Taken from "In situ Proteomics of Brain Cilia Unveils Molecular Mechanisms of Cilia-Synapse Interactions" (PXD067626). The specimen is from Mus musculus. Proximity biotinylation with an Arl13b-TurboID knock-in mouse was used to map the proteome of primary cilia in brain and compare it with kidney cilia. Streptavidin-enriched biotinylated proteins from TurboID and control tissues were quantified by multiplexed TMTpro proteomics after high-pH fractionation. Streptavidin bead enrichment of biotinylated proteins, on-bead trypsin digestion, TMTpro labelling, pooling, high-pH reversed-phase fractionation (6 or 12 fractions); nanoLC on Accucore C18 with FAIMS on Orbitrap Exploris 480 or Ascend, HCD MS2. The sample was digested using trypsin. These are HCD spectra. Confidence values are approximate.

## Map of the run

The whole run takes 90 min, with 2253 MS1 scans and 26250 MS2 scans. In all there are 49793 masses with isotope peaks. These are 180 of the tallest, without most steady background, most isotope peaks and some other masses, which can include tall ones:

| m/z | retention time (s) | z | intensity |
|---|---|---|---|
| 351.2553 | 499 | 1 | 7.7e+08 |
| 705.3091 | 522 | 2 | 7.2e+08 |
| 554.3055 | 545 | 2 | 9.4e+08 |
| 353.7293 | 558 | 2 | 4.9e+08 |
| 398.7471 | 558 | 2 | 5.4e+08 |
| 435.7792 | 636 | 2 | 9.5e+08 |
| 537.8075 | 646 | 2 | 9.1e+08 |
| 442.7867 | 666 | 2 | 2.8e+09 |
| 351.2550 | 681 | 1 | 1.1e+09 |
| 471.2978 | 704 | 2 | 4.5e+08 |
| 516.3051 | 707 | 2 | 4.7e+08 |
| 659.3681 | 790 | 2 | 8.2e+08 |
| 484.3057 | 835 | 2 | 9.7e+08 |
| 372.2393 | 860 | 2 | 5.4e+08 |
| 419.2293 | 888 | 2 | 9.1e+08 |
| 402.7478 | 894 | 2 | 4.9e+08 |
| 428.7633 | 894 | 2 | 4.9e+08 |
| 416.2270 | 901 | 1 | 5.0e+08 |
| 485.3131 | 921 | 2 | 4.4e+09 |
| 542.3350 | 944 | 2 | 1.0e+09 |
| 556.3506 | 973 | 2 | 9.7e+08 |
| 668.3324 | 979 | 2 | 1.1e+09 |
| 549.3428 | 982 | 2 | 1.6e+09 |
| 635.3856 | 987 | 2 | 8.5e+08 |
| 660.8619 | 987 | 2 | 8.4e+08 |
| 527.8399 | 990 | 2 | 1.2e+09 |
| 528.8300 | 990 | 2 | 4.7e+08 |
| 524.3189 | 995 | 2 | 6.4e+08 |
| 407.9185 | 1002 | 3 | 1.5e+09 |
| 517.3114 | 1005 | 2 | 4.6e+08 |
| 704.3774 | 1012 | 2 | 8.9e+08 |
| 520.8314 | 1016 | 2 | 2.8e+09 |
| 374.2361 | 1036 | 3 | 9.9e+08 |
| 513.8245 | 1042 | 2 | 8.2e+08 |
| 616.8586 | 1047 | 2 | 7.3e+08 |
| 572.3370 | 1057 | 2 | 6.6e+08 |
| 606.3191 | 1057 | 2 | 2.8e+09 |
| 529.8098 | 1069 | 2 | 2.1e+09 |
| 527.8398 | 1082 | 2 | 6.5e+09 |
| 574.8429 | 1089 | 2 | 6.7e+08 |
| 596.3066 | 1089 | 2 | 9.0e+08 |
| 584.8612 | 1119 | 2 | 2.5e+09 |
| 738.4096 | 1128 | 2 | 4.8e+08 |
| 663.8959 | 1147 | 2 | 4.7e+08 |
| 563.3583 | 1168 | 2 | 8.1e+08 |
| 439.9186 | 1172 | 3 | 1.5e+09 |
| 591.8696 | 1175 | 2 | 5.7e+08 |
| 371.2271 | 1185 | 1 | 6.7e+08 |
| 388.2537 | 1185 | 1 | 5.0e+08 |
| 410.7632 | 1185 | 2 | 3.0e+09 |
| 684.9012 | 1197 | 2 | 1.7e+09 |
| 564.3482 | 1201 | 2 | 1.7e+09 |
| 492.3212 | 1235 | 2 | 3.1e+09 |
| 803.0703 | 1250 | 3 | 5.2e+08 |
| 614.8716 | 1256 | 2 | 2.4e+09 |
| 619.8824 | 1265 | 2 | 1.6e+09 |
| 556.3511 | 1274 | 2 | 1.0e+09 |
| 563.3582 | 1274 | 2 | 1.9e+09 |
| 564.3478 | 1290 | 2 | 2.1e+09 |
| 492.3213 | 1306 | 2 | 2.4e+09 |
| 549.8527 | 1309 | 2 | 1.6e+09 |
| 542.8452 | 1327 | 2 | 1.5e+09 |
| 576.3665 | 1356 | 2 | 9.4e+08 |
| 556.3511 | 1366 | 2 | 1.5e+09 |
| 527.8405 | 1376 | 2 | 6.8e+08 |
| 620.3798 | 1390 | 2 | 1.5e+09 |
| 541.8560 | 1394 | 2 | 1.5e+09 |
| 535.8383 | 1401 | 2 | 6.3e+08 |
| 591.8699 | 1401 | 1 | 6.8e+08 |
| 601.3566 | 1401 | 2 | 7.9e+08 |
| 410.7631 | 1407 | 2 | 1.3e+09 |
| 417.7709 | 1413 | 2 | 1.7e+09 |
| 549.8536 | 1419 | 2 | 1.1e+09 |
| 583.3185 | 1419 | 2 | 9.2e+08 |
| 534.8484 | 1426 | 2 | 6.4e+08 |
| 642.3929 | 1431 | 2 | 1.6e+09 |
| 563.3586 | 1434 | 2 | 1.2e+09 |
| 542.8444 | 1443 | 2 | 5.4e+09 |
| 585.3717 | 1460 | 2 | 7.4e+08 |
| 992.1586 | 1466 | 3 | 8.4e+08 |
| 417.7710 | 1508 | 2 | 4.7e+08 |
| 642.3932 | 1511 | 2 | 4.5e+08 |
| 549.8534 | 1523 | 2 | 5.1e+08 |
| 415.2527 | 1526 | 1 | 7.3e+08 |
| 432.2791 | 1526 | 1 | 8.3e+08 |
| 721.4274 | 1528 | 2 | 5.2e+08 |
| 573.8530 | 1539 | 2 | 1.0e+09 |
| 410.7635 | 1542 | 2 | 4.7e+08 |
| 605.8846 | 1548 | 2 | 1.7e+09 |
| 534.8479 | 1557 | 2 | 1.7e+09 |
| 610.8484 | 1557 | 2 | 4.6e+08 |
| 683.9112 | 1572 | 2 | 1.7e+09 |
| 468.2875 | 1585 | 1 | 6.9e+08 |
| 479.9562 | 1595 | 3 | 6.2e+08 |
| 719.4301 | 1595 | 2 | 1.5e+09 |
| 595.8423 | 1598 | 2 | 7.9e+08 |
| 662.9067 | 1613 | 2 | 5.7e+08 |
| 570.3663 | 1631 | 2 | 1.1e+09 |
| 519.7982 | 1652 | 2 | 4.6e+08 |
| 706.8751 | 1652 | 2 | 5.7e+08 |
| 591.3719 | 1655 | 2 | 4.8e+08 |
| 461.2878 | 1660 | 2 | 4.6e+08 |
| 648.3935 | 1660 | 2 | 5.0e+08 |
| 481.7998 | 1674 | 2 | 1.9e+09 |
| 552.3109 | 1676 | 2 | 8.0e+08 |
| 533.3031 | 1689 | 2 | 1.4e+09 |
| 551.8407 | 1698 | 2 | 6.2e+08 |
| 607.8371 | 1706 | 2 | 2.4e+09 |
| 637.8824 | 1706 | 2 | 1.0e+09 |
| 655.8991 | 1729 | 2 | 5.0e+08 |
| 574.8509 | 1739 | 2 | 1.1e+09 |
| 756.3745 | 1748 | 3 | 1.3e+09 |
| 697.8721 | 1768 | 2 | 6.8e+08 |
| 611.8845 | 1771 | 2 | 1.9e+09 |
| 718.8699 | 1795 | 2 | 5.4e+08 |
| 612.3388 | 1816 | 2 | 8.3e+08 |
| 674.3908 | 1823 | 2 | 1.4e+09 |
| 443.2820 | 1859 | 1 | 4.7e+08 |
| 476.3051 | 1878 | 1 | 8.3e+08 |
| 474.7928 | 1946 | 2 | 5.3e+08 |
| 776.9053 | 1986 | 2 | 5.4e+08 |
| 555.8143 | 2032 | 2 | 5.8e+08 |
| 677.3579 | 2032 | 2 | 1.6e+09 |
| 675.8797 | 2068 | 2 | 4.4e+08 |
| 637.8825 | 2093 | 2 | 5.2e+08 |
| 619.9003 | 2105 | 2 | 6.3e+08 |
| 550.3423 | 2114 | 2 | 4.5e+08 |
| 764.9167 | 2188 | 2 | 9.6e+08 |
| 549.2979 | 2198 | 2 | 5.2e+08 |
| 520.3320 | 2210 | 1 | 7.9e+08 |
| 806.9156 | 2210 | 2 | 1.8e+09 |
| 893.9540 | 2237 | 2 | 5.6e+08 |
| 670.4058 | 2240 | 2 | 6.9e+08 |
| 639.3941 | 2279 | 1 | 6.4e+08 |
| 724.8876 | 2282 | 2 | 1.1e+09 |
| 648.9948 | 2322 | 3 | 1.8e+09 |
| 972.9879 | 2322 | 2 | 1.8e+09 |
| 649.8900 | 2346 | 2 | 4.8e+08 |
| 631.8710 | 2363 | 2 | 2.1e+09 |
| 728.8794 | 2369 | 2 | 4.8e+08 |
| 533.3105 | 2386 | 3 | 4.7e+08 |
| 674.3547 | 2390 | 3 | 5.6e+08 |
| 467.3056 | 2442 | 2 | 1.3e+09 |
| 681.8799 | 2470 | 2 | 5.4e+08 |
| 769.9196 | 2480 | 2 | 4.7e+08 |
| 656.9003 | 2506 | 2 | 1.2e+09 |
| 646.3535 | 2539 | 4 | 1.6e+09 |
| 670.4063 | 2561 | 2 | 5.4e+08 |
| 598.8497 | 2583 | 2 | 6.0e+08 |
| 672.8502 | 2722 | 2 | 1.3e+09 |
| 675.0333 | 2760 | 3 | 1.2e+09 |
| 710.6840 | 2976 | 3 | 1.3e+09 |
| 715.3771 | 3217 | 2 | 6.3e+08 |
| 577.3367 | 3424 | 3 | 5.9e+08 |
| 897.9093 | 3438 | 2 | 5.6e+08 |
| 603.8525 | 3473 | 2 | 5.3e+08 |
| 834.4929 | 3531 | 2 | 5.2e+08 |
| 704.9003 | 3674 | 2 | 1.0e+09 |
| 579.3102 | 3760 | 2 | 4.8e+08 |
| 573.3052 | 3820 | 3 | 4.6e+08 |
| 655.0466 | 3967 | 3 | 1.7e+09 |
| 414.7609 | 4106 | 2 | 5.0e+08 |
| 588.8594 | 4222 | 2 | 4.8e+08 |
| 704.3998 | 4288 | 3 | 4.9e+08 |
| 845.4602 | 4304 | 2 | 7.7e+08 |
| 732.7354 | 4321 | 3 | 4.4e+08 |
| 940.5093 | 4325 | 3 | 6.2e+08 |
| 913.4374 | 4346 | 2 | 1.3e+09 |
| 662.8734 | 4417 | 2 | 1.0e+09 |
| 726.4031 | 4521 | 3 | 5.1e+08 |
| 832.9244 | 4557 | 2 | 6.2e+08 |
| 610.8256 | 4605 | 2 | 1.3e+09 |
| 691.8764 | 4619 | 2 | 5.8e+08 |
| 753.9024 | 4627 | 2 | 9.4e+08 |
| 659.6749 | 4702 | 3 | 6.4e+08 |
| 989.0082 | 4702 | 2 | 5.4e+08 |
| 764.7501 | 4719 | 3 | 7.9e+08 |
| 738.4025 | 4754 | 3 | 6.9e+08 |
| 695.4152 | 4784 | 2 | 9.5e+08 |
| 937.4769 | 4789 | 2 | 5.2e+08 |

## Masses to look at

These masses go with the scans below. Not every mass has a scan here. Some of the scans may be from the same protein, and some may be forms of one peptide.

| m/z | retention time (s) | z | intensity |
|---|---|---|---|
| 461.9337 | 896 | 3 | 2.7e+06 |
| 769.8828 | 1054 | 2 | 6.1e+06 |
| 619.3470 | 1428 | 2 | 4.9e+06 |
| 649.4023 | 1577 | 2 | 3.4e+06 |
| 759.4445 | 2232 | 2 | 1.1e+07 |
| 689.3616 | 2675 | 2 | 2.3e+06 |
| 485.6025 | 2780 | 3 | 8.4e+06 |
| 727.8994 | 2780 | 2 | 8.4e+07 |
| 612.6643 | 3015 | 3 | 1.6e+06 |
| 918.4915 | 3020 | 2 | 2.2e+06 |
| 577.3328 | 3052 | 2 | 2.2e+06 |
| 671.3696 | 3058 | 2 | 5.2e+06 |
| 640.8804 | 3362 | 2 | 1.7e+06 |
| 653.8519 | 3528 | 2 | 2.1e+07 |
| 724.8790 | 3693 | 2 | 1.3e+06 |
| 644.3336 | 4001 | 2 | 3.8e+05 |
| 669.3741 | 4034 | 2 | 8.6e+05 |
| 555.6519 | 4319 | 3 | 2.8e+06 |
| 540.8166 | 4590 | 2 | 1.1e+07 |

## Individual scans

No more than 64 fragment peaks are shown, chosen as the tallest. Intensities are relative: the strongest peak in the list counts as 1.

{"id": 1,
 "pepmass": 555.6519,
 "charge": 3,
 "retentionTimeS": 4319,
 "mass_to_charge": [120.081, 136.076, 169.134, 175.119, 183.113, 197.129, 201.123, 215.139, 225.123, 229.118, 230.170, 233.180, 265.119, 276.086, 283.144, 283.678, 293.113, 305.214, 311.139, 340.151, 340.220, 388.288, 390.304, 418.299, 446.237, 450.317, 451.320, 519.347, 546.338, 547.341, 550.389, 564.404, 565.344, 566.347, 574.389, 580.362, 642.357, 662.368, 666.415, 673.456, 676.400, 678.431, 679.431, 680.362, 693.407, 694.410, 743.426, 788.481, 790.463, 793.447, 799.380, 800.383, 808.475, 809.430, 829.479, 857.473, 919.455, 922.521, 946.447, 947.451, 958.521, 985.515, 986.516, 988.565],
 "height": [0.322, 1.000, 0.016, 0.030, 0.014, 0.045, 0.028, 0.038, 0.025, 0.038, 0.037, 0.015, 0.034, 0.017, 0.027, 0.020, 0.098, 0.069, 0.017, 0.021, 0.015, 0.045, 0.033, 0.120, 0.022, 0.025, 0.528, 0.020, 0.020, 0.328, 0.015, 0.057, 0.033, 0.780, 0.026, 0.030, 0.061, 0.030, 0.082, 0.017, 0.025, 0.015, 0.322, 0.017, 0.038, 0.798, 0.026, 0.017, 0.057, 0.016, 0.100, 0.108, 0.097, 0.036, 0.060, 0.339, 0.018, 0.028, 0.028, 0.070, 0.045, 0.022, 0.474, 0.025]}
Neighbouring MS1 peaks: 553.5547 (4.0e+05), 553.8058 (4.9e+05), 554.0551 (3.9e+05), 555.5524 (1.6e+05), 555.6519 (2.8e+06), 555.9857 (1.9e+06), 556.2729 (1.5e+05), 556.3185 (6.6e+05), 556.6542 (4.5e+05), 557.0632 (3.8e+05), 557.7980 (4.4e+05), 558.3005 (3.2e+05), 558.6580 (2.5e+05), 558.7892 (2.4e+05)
Peaks accounted for:
120.08: immonium F
136.08: immonium Y
201.12: internal LD-CO
229.12: internal LD
265.12: internal YE-CO
283.14: internal FY-CO
283.68: y2^2
293.11: internal YE
305.21: tag ion
311.14: internal FY
340.22: y3^2
390.30: a1
418.30: b1
451.32: y1
519.35: a2
547.34: b2
566.35: y2
666.42: a3
676.40: b3-H2O
679.43: y3
694.41: b3
790.46: y4-H2O
808.48: y4
829.48: a4
857.47: b4
958.52: a5
986.52: b5
Ranking:
#1 [+304.2071]-IEFYELDK[+304.2071] | confident, 99%
From: Phosphomannomutase 2 (Pmm2, Q9Z2M7)

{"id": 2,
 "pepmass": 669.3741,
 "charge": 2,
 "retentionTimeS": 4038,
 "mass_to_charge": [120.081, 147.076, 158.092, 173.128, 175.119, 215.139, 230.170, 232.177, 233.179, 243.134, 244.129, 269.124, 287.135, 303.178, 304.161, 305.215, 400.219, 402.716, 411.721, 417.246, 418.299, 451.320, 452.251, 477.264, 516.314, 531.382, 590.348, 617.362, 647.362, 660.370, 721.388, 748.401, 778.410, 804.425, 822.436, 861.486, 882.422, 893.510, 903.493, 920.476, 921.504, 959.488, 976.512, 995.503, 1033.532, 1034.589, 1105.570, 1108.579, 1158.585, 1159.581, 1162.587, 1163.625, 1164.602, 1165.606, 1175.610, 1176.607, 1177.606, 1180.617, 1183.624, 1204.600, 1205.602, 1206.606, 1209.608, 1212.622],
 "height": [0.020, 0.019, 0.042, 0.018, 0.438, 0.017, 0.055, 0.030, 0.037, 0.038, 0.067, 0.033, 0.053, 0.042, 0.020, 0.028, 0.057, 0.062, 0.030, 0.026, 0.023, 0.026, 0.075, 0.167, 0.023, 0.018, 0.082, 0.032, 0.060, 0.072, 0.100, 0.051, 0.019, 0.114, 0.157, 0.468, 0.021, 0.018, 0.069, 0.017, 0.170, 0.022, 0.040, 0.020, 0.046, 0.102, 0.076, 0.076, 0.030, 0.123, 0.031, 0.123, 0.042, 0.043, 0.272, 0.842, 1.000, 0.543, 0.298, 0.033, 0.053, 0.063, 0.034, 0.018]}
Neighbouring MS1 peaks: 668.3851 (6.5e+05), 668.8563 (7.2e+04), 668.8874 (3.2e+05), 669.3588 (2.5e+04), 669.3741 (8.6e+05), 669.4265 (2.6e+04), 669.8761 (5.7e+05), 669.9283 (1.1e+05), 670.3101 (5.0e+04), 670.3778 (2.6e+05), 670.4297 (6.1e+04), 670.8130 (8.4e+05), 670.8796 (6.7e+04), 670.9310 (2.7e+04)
Peaks accounted for:
158.09: y1-NH3
175.12: y1
287.14: y2-NH3
304.16: y2
305.22: tag ion
400.22: y3-NH3
417.25: y3
477.26: b2
516.31: y4
590.35: b3
617.36: y5
660.37: parent-H2O^2
721.39: b4
748.40: y6
804.43: b5-H2O
822.44: b5
861.49: y7
893.51: a6
903.49: b6-H2O
921.50: b6
959.49: y8-NH3
976.51: y8
1034.59: b7
1163.63: b8
Ranking:
#1 [+304.2071]-GDIMTVLER | confident, 99%
From: Breast cancer anti-estrogen resistance protein 1 (Bcar1, Q61140)

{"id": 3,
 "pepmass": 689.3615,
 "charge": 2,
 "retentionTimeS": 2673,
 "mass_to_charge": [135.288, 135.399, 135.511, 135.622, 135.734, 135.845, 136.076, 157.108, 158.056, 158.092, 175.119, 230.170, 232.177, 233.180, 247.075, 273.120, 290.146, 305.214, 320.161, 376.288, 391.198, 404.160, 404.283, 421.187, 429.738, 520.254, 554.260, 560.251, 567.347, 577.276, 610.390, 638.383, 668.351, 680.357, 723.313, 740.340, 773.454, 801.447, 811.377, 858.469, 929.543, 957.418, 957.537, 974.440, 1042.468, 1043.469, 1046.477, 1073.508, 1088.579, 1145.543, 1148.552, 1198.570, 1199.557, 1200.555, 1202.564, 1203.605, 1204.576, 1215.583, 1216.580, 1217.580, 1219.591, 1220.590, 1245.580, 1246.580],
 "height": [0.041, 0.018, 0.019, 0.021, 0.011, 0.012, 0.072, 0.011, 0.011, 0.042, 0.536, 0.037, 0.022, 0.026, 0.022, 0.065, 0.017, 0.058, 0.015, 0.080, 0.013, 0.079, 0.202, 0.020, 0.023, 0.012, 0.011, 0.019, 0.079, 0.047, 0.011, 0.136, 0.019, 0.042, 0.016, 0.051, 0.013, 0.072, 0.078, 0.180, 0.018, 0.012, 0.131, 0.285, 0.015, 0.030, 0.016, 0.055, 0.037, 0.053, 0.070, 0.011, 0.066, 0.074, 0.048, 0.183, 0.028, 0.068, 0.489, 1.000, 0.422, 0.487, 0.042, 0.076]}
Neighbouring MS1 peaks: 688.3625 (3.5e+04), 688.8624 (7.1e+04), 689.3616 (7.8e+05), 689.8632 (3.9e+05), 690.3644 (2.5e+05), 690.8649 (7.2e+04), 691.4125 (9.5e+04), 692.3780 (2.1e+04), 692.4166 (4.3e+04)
Peaks accounted for:
136.08: immonium Y
157.11: y1-H2O
158.09: y1-NH3
175.12: y1
247.08: internal MD
273.12: y2-NH3
290.15: y2
305.21: tag ion
320.16: internal YGV
376.29: a1
391.20: internal AYGV
404.16: y3-NH3
404.28: b1
421.19: y3
520.25: y4
560.25: y5-NH3
567.35: b2
577.28: y5
610.39: a3
638.38: b3
680.36: parent-H2O^2
723.31: y6-NH3
740.34: y6
773.45: a4
801.45: b4
811.38: y7
858.47: b5
929.54: a6
957.42: y8-NH3
957.54: b6
974.44: y8
1088.58: b7
1203.61: b8
Ranking:
#1 [+304.2071]-VYAYGVMDR | confident, 99%
From: Proteasome subunit beta type-5 (Psmb5, O55234)

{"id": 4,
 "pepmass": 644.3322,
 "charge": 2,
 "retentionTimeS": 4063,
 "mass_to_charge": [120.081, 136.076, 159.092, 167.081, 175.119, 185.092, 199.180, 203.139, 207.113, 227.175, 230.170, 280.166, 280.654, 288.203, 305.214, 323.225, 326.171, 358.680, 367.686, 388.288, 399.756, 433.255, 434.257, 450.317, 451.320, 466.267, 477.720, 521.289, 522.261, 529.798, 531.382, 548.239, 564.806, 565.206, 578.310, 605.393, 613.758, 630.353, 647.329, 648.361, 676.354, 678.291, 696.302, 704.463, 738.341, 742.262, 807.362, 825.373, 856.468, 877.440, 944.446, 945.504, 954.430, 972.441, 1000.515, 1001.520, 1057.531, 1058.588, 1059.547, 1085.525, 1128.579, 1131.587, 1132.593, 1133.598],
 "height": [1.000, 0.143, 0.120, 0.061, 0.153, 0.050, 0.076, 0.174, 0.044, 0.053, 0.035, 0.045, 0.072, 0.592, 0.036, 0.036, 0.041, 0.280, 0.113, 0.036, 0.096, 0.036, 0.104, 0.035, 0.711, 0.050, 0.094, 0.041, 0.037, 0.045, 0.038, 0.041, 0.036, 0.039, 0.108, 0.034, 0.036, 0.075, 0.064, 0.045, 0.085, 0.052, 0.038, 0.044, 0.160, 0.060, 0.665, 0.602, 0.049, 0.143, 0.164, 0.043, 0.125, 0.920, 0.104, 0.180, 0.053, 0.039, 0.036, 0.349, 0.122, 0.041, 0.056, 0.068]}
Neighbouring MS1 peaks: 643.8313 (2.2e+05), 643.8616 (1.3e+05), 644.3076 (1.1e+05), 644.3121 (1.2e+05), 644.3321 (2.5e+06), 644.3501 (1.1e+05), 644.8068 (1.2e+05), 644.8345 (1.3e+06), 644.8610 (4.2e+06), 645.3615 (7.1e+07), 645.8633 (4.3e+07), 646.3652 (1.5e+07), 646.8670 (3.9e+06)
Peaks accounted for:
120.08: immonium F
199.18: internal LL-CO
203.14: y2
227.18: internal LL
305.21: tag ion
434.26: b1
521.29: b2
578.31: b3
738.34: b4
807.36: b5-H2O
825.37: b5
944.45: a6
954.43: b6-H2O
972.44: b6
1057.53: a7
1085.53: b7
Ranking:
#1 [+304.2071]-ESGC[+57.0215]SFLLA | confident, 99%
From: Calpain-1 catalytic subunit (Capn1, O35350)

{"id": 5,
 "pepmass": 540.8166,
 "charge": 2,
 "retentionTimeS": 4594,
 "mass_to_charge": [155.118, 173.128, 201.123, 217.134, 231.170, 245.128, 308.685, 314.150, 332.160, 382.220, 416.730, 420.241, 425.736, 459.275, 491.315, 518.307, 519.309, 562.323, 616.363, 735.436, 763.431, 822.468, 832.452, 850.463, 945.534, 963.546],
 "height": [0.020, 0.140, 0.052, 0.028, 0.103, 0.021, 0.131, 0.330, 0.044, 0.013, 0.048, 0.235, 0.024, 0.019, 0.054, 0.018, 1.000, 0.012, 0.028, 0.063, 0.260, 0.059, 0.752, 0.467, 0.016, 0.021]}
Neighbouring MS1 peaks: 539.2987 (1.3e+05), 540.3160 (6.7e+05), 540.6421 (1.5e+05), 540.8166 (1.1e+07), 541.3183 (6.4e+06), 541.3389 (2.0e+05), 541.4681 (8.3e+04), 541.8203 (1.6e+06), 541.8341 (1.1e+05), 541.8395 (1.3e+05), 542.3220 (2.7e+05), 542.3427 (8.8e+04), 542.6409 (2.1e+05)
Peaks accounted for:
173.13: internal SI-CO
201.12: internal SI
217.13: internal PF-CO
231.17: y2
245.13: internal PF
314.15: internal PFS-H2O
332.16: internal PFS
420.24: b1
491.32: a2
519.31: b2
562.32: y5
616.36: b3
735.44: a4
763.43: b4
822.47: a5
832.45: b5-H2O
850.46: b5
945.53: b6-H2O
963.55: b6
Ranking:
#1 [+304.2071]-DVPFSIV | confident, 99%
From: Mitochondrial glutamate carrier 1 (Slc25a22, Q9D6M3)

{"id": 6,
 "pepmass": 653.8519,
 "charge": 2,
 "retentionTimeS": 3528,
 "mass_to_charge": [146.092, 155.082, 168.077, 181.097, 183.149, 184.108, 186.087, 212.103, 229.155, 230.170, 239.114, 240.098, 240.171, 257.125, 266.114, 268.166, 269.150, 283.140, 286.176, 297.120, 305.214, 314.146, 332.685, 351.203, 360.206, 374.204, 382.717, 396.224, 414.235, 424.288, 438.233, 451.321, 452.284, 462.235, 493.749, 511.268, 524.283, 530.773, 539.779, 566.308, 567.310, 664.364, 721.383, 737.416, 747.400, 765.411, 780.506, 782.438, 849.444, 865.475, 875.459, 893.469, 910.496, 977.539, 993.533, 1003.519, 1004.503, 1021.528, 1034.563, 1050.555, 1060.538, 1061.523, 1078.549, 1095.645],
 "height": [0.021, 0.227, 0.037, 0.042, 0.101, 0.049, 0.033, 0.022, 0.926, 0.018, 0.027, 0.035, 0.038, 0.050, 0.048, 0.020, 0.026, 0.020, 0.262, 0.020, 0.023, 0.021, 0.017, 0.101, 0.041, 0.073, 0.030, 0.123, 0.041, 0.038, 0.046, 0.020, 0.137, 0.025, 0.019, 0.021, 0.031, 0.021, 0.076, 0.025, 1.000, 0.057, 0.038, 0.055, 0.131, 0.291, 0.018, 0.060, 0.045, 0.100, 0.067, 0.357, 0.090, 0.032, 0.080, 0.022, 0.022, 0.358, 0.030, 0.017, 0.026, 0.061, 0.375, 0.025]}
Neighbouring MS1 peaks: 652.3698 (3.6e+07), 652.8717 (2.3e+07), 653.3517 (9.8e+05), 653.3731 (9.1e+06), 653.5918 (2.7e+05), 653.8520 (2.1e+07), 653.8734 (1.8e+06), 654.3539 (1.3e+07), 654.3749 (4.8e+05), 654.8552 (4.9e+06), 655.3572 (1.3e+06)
Peaks accounted for:
155.08: internal GP
186.09: internal QG
229.16: y2
257.13: internal QQ
268.17: y3-H2O
283.14: internal QGP
286.18: y3
305.21: tag ion
314.15: internal QQG
396.22: y4-H2O
414.24: y4
424.29: a1
452.28: b1
567.31: b2
664.36: b3
737.42: a4
747.40: b4-H2O
765.41: b4
865.48: a5
875.46: b5-H2O
893.47: b5
993.53: a6
1003.52: b6-H2O
1004.50: b6-NH3
1021.53: b6
1050.56: a7
1060.54: b7-H2O
1061.52: b7-NH3
1078.55: b7
Ranking:
#1 [+304.2071]-FDPTQQGPI | confident, 99%
From: Disintegrin and metalloproteinase domain-containing protein 23 (Adam23, Q9R1V7)

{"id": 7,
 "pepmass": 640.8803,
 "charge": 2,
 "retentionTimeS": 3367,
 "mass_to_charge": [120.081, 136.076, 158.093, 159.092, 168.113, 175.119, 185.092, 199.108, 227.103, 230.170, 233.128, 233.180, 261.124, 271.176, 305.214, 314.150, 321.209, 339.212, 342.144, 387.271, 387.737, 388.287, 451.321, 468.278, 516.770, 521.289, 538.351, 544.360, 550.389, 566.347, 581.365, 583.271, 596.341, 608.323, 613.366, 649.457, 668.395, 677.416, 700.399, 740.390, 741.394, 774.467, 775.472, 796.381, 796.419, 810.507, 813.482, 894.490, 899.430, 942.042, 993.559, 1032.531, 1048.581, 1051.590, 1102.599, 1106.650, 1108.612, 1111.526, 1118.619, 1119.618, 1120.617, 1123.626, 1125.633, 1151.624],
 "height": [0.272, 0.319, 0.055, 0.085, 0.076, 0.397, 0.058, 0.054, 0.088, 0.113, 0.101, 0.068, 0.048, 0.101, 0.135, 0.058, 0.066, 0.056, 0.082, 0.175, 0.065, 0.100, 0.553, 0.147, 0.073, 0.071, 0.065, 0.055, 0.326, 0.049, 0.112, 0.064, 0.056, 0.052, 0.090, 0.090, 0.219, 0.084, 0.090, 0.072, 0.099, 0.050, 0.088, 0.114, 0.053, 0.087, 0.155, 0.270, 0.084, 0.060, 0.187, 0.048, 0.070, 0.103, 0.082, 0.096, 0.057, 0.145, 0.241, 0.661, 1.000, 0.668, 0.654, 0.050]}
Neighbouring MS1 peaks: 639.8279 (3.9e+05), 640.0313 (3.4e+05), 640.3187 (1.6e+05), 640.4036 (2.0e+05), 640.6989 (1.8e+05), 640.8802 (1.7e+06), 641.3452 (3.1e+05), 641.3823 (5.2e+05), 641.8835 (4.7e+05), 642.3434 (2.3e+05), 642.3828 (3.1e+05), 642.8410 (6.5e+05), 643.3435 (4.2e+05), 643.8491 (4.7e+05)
Peaks accounted for:
136.08: immonium Y
158.09: y1-NH3
175.12: y1
271.18: y2-NH3
305.21: tag ion
387.27: y3
468.28: b1
581.37: b2
596.34: y5-NH3
613.37: y5
668.40: b3
700.40: y6
813.48: y7
894.49: b5
993.56: b6
1106.65: b7
Ranking:
#1 [+304.2071]-YLSPEVLR | confident, 99%
From: Calcium/calmodulin-dependent protein kinase type II subunit beta (Camk2b, P28652) (or a close relative)

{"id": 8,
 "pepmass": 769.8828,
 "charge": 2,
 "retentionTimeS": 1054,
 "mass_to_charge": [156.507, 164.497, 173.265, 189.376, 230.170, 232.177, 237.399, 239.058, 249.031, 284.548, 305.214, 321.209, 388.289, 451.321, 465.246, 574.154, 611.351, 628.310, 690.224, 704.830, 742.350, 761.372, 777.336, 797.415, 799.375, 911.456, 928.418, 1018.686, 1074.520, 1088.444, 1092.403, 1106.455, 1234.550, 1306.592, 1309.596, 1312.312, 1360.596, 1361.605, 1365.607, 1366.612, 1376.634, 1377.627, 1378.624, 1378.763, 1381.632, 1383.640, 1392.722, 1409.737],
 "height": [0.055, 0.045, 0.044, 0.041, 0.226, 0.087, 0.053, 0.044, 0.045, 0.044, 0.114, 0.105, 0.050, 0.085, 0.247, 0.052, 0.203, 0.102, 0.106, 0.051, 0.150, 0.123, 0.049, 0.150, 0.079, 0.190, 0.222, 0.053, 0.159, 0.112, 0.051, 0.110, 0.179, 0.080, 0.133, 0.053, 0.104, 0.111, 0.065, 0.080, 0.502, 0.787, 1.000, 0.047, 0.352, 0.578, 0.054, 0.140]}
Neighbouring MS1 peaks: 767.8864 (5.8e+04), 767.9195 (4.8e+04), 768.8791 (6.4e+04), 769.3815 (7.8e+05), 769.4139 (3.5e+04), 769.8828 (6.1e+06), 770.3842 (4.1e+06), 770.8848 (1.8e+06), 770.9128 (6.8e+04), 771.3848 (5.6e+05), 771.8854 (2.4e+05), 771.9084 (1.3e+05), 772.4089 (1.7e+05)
Peaks accounted for:
305.21: tag ion
451.32: y1
465.25: b1
611.35: y2
628.31: b2
742.35: b3
761.37: parent-NH3^2
797.42: y4
799.38: b4
911.46: y5
928.42: b5
1074.52: y6
1088.44: b6
Ranking:
#1 [+304.2071]-C[+57.0215]YNGEC[+57.0215]K[+304.2071] | confident, 99%
From: Disintegrin and metalloproteinase domain-containing protein 23 (Adam23, Q9R1V7)

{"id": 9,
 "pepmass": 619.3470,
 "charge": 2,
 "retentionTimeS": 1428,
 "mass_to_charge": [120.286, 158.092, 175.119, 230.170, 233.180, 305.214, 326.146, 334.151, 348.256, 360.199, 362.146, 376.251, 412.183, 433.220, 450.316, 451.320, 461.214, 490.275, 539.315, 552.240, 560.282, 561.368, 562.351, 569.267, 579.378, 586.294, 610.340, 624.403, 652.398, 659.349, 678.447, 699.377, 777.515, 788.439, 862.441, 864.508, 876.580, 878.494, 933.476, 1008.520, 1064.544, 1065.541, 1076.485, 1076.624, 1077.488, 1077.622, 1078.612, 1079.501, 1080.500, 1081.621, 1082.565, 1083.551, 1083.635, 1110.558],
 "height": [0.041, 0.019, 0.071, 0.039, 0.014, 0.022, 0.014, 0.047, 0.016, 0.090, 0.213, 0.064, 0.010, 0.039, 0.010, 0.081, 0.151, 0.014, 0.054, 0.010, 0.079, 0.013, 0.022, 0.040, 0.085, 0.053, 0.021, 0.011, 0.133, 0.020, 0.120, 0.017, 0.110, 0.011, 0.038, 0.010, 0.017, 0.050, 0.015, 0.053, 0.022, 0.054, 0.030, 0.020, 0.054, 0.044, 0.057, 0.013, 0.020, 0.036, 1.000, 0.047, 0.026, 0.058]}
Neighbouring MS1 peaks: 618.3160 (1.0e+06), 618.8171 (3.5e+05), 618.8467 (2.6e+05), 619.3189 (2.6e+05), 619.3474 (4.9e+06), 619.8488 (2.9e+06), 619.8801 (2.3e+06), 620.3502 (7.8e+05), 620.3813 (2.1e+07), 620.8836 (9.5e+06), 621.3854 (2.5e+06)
Peaks accounted for:
158.09: y1-NH3
175.12: y1
305.21: tag ion
348.26: a1
360.20: y3
376.25: b1
539.32: b2
569.27: y5-NH3
586.29: y5
610.34: parent-H2O^2
624.40: a3
652.40: b3
699.38: y6
862.44: y7
878.49: b5
Ranking:
#1 [+304.2071]-AYIPEGQR | fairly confident, 95%
From: Somatotropin (Gh1, P06880)

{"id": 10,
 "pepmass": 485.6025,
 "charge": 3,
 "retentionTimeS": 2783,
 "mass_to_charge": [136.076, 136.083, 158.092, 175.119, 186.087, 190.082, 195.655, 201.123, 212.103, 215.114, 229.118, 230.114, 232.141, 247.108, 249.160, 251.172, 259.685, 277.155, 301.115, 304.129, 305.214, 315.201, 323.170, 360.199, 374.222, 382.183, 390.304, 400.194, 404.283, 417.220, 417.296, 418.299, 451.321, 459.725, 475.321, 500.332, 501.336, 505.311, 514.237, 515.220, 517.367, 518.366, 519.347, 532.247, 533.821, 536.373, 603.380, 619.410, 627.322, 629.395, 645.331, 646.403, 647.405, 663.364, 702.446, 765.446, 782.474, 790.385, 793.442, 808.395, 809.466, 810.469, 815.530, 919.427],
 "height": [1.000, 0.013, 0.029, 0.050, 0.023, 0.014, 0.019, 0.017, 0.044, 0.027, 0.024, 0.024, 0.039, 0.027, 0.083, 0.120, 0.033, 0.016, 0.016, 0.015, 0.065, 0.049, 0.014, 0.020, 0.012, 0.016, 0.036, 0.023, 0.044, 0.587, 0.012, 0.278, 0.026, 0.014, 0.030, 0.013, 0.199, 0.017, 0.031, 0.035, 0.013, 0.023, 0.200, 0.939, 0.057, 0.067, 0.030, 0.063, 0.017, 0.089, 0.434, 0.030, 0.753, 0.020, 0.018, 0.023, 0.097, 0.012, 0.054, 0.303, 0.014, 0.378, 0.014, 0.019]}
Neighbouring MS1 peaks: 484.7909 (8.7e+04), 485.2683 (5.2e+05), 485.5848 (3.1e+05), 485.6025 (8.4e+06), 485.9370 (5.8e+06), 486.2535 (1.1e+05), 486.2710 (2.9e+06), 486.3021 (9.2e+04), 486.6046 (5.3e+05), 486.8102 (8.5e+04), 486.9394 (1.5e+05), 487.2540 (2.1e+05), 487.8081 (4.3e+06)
Peaks accounted for:
136.08: immonium Y
158.09: y1-NH3
175.12: y1
186.09: internal GQ
201.12: internal ID-CO
212.10: internal TQ-H2O
215.11: y2-NH3
229.12: internal ID
230.11: internal TQ
232.14: y2
249.16: internal YI-CO
277.16: internal YI
301.12: internal DGQ
305.21: tag ion
323.17: y6^2
360.20: y3
390.30: a1
400.19: y4-NH3
417.22: y4
418.30: b1
459.73: y8-H2O^2
501.34: b2-H2O
514.24: y5-H2O
515.22: y5-NH3
519.35: b2
532.25: y5
619.41: a3
627.32: y6-H2O
629.40: b3-H2O
645.33: y6
647.41: b3
782.47: a4
790.39: y7-H2O
793.44: b4-NH3
808.40: y7
810.47: b4
919.43: y8-NH3
Ranking:
#1 [+304.2071]-LTQYIDGQGR | confident, 99%
From: Calcium/calmodulin-dependent protein kinase type II subunit beta (Camk2b, P28652) (or a close relative)

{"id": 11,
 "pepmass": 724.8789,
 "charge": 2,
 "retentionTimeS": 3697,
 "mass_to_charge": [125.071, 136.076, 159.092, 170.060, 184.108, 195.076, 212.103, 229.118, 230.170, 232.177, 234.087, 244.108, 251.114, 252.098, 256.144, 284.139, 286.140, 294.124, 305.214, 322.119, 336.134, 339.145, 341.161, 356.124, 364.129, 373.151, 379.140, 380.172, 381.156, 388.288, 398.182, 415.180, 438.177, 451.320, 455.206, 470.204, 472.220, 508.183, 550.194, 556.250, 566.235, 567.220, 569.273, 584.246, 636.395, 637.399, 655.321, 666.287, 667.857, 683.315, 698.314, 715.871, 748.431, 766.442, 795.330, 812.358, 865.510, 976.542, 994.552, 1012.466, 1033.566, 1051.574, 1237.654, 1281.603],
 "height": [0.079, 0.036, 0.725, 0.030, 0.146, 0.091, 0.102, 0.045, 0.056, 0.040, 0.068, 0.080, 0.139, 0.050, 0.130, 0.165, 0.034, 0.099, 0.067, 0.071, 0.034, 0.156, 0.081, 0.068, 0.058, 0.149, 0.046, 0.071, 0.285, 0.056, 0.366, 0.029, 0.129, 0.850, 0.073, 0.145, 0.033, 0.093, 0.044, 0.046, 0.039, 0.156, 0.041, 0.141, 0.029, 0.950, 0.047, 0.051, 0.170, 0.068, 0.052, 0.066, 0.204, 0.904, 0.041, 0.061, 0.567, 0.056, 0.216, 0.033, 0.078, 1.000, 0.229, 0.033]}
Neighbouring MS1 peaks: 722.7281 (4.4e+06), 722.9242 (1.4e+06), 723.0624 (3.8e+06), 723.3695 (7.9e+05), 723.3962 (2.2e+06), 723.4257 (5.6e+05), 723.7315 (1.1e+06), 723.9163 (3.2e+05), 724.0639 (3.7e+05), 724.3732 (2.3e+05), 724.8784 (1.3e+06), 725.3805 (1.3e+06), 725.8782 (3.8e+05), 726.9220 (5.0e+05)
Peaks accounted for:
159.09: immonium W
184.11: a2
195.08: b2-NH3
212.10: b2
229.12: internal EV
244.11: internal WG
256.14: internal PW-CO
284.14: internal PW
286.14: internal GEV
305.21: tag ion
341.16: internal PWG
373.15: internal WGE
380.17: b3-H2O
381.16: b3-NH3
398.18: b3
415.18: internal GEVE
438.18: b4-NH3
451.32: y1
455.21: b4
470.20: internal PWGE
472.22: internal WGEV
556.25: a5
566.24: b5-H2O
567.22: b5-NH3
569.27: internal PWGEV
584.25: b5
637.40: y2
655.32: a6
666.29: b6-NH3
667.86: y8^2
683.32: b6
698.31: internal PWGEVE
715.87: parent-H2O^2
748.43: y3-H2O
766.44: y3
795.33: b7-NH3
812.36: b7
865.51: y4
976.54: y5-H2O
994.55: y5
1033.57: y6-H2O
1051.57: y6
1237.65: y7
Ranking:
#1 NPWGEVEWK[+304.2071] | confident, 99%
From: Calpain-1 catalytic subunit (Capn1, O35350)

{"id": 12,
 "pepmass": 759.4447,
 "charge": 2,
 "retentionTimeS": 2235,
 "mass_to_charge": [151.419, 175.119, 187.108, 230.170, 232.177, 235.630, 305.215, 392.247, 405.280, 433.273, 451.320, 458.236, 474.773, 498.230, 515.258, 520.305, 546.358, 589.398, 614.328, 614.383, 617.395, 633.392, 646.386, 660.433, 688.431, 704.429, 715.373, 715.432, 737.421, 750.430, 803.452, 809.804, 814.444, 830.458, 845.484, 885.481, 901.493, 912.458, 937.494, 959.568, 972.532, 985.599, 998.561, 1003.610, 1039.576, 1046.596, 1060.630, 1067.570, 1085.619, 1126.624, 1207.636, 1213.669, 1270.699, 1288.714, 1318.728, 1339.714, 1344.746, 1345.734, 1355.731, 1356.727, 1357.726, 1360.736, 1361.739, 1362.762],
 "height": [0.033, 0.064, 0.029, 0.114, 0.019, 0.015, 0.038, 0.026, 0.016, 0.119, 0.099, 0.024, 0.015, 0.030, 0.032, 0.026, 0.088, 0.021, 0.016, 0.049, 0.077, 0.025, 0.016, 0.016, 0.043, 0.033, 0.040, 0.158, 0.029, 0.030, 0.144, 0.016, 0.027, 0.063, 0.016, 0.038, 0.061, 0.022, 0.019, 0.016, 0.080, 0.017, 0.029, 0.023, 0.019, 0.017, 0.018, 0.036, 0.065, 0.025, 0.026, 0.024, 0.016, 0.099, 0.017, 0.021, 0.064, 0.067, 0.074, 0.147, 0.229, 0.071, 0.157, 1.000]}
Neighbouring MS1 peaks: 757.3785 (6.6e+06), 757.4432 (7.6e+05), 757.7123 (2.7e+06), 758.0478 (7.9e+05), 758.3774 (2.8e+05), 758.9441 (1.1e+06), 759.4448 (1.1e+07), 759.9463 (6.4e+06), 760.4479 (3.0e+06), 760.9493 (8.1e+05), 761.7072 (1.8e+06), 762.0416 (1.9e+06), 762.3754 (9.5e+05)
Peaks accounted for:
305.22: tag ion
405.28: a1
433.27: b1
451.32: y1
546.36: b2
589.40: a3
614.38: y2
617.40: b3
660.43: a4
688.43: b4
715.43: y3
803.45: b5
830.46: y4
901.49: y5
972.53: y6
1039.58: a7
1067.57: b7
1085.62: y7
Ranking:
#1 [+304.2071]-QLAADTYK[+304.2071] | confident, 99%
From: Somatotropin (Gh1, P06880)

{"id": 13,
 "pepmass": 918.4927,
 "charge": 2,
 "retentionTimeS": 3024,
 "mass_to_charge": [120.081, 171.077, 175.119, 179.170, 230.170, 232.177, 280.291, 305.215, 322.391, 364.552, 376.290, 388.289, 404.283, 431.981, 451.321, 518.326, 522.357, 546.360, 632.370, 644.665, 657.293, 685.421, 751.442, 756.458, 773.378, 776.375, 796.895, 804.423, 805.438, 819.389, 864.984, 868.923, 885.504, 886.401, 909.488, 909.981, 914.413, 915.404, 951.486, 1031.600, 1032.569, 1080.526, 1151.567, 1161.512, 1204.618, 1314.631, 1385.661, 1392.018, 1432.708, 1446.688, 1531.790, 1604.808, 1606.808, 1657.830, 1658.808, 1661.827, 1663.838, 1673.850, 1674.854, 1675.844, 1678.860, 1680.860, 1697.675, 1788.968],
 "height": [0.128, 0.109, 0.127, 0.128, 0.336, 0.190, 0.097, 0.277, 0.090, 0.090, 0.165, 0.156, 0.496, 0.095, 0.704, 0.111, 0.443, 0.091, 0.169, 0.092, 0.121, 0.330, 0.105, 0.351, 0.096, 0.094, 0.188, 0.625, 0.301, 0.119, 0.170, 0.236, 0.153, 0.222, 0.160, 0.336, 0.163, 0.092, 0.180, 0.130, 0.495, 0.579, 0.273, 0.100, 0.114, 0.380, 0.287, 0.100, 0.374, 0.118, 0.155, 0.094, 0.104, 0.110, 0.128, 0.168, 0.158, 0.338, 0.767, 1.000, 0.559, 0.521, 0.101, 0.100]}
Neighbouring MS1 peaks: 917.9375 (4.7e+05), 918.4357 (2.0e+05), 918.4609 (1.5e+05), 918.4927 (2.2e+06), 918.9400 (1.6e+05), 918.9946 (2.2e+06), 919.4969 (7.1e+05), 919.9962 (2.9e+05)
Peaks accounted for:
120.08: immonium F
305.22: tag ion
376.29: a1
404.28: b1
451.32: y1
518.33: b2
522.36: y2
632.37: b3
685.42: y3
756.46: y4
804.42: b5
885.50: y5
909.49: parent-H2O^2
909.98: parent-NH3^2
951.49: b6
1032.57: y6
1080.53: b7
1151.57: b8
1204.62: y8
1314.63: b9
1385.66: b10
1432.71: y10
Ranking:
#1 [+304.2071]-VNNGDFEAYAK[+304.2071] | confident, 99%
From: Calcium/calmodulin-dependent protein kinase type II subunit beta (Camk2b, P28652)

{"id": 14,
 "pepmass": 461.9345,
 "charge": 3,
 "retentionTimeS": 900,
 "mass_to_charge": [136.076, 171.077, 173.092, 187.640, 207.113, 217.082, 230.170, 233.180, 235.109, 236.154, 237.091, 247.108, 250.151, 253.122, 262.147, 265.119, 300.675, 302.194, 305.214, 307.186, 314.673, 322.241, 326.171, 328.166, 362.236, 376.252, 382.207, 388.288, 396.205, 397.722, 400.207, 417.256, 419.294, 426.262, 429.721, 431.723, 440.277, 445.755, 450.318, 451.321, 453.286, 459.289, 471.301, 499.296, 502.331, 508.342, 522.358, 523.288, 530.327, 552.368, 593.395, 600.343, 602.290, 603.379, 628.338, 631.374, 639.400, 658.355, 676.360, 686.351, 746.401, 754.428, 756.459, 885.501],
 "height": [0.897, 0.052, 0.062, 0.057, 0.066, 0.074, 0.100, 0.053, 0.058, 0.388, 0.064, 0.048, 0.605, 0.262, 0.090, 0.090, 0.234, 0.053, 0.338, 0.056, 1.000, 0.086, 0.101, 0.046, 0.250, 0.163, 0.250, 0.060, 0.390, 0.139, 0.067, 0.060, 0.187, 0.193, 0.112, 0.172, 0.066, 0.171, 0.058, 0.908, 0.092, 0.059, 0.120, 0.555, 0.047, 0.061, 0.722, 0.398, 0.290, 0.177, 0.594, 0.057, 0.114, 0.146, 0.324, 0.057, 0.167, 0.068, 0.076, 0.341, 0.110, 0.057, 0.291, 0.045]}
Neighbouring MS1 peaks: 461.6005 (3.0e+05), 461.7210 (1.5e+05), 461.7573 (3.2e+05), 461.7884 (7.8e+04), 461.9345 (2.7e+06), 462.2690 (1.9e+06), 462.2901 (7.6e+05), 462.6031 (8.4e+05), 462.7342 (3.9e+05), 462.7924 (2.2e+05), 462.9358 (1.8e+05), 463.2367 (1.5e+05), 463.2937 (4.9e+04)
Peaks accounted for:
136.08: immonium Y
207.11: internal YA-CO
235.11: internal YA
250.15: b2^2
305.21: tag ion
314.67: b3^2
362.24: b1
396.21: b4^2
431.72: b5^2
451.32: y1
471.30: a2
499.30: b2
522.36: y2
593.40: y3
600.34: a3
628.34: b3
756.46: y4
885.50: y5
Ranking:
#1 [+304.2071]-GHEYAAK[+304.2071] | confident, 99%
From: Calcium/calmodulin-dependent protein kinase type II subunit beta (Camk2b, P28652)

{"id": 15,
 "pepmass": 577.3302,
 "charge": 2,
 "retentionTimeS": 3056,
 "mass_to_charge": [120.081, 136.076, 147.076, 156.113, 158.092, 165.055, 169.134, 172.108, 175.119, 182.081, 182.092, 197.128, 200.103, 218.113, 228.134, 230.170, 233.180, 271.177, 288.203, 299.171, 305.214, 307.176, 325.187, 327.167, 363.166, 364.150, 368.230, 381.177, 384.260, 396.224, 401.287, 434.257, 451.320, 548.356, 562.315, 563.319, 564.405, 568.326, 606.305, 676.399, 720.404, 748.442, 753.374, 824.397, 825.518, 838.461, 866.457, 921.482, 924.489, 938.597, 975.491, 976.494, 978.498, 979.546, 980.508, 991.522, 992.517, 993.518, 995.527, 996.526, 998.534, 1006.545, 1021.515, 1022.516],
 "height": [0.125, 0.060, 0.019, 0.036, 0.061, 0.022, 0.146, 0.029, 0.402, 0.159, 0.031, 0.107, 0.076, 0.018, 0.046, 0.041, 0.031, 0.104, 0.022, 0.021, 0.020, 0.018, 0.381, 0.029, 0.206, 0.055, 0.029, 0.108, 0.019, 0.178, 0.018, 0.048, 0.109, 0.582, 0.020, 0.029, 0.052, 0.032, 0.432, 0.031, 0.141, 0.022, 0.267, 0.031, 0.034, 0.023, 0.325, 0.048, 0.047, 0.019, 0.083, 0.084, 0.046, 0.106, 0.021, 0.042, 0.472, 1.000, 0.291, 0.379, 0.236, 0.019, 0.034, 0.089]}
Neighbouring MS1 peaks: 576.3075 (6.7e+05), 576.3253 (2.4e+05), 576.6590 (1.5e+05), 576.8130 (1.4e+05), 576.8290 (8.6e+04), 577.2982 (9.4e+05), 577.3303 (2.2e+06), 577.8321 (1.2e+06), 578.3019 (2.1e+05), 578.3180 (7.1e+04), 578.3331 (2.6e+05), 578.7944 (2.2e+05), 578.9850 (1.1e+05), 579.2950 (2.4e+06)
Peaks accounted for:
120.08: immonium F
158.09: y1-NH3
175.12: y1
271.18: y2-NH3
288.20: y2
305.21: tag ion
384.26: y3-NH3
401.29: y3
434.26: b1
548.36: y4
568.33: parent-H2O^2
606.31: b3
720.40: y6
753.37: b4
838.46: a5
866.46: b5
979.55: b6
Ranking:
#1 [+304.2071]-EGDFLLR | leaning, 65%
#2 [+304.2071]-EGDFLIR | doubtful, 25%
From: Calpain-1 catalytic subunit (Capn1, O35350) (or a close relative)

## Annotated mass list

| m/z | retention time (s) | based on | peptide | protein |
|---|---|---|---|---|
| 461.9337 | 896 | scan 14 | [+304.2071]-GHEYAAK[+304.2071] | Camk2b |
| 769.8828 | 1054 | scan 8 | [+304.2071]-C[+57.0215]YNGEC[+57.0215]K[+304.2071] | Adam23 |
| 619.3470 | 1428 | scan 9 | [+304.2071]-AYIPEGQR | Gh1 |
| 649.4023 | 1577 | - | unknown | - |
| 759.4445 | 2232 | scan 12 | [+304.2071]-QLAADTYK[+304.2071] | Gh1 |
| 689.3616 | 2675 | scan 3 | [+304.2071]-VYAYGVMDR | Psmb5 |
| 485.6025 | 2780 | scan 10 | [+304.2071]-LTQYIDGQGR | Camk2b (or a close relative) |
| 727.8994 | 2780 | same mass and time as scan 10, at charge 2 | [+304.2071]-LTQYIDGQGR | Camk2b (or a close relative) |
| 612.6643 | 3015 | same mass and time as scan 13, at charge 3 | [+304.2071]-VNNGDFEAYAK[+304.2071] | Camk2b |
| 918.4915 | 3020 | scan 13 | [+304.2071]-VNNGDFEAYAK[+304.2071] | Camk2b |
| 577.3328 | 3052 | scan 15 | [+304.2071]-EGDFLLR (I or L uncertain) | Capn1 (or a close relative) |
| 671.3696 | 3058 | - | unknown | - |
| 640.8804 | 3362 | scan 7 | [+304.2071]-YLSPEVLR | Camk2b (or a close relative) |
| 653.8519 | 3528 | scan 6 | [+304.2071]-FDPTQQGPI | Adam23 |
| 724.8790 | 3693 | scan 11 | NPWGEVEWK[+304.2071] | Capn1 |
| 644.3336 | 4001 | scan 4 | [+304.2071]-ESGC[+57.0215]SFLLA | Capn1 |
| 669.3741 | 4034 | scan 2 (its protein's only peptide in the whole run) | [+304.2071]-GDIMTVLER | Bcar1 (rests on one peptide) |
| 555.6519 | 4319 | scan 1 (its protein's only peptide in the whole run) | [+304.2071]-IEFYELDK[+304.2071] | Pmm2 (rests on one peptide) |
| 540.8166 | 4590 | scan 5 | [+304.2071]-DVPFSIV | Slc25a22 |

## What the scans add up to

- Scans 4, 11 and 15: 3 peptides of Calpain-1 catalytic subunit (Capn1, O35350). These scans cover residues 296-304, 414-422 and 505-511 of its 713 residues. 1 of the peptides could also come from a close relative.
- Scans 6 and 8: 2 peptides of Disintegrin and metalloproteinase domain-containing protein 23 (Adam23, Q9R1V7). These scans cover residues 596-602 and 821-829 of its 829 residues.
- Scans 7, 10, 13 and 14: 4 peptides of Calcium/calmodulin-dependent protein kinase type II subunit beta (Camk2b, P28652). These scans cover residues 37-43, 180-187, 425-435 and 498-507 of its 542 residues. 2 of the peptides could also come from a close relative.
- Scans 9 and 12: 2 peptides of Somatotropin (Gh1, P06880). These scans cover residues 48-55 and 60-67 of its 216 residues.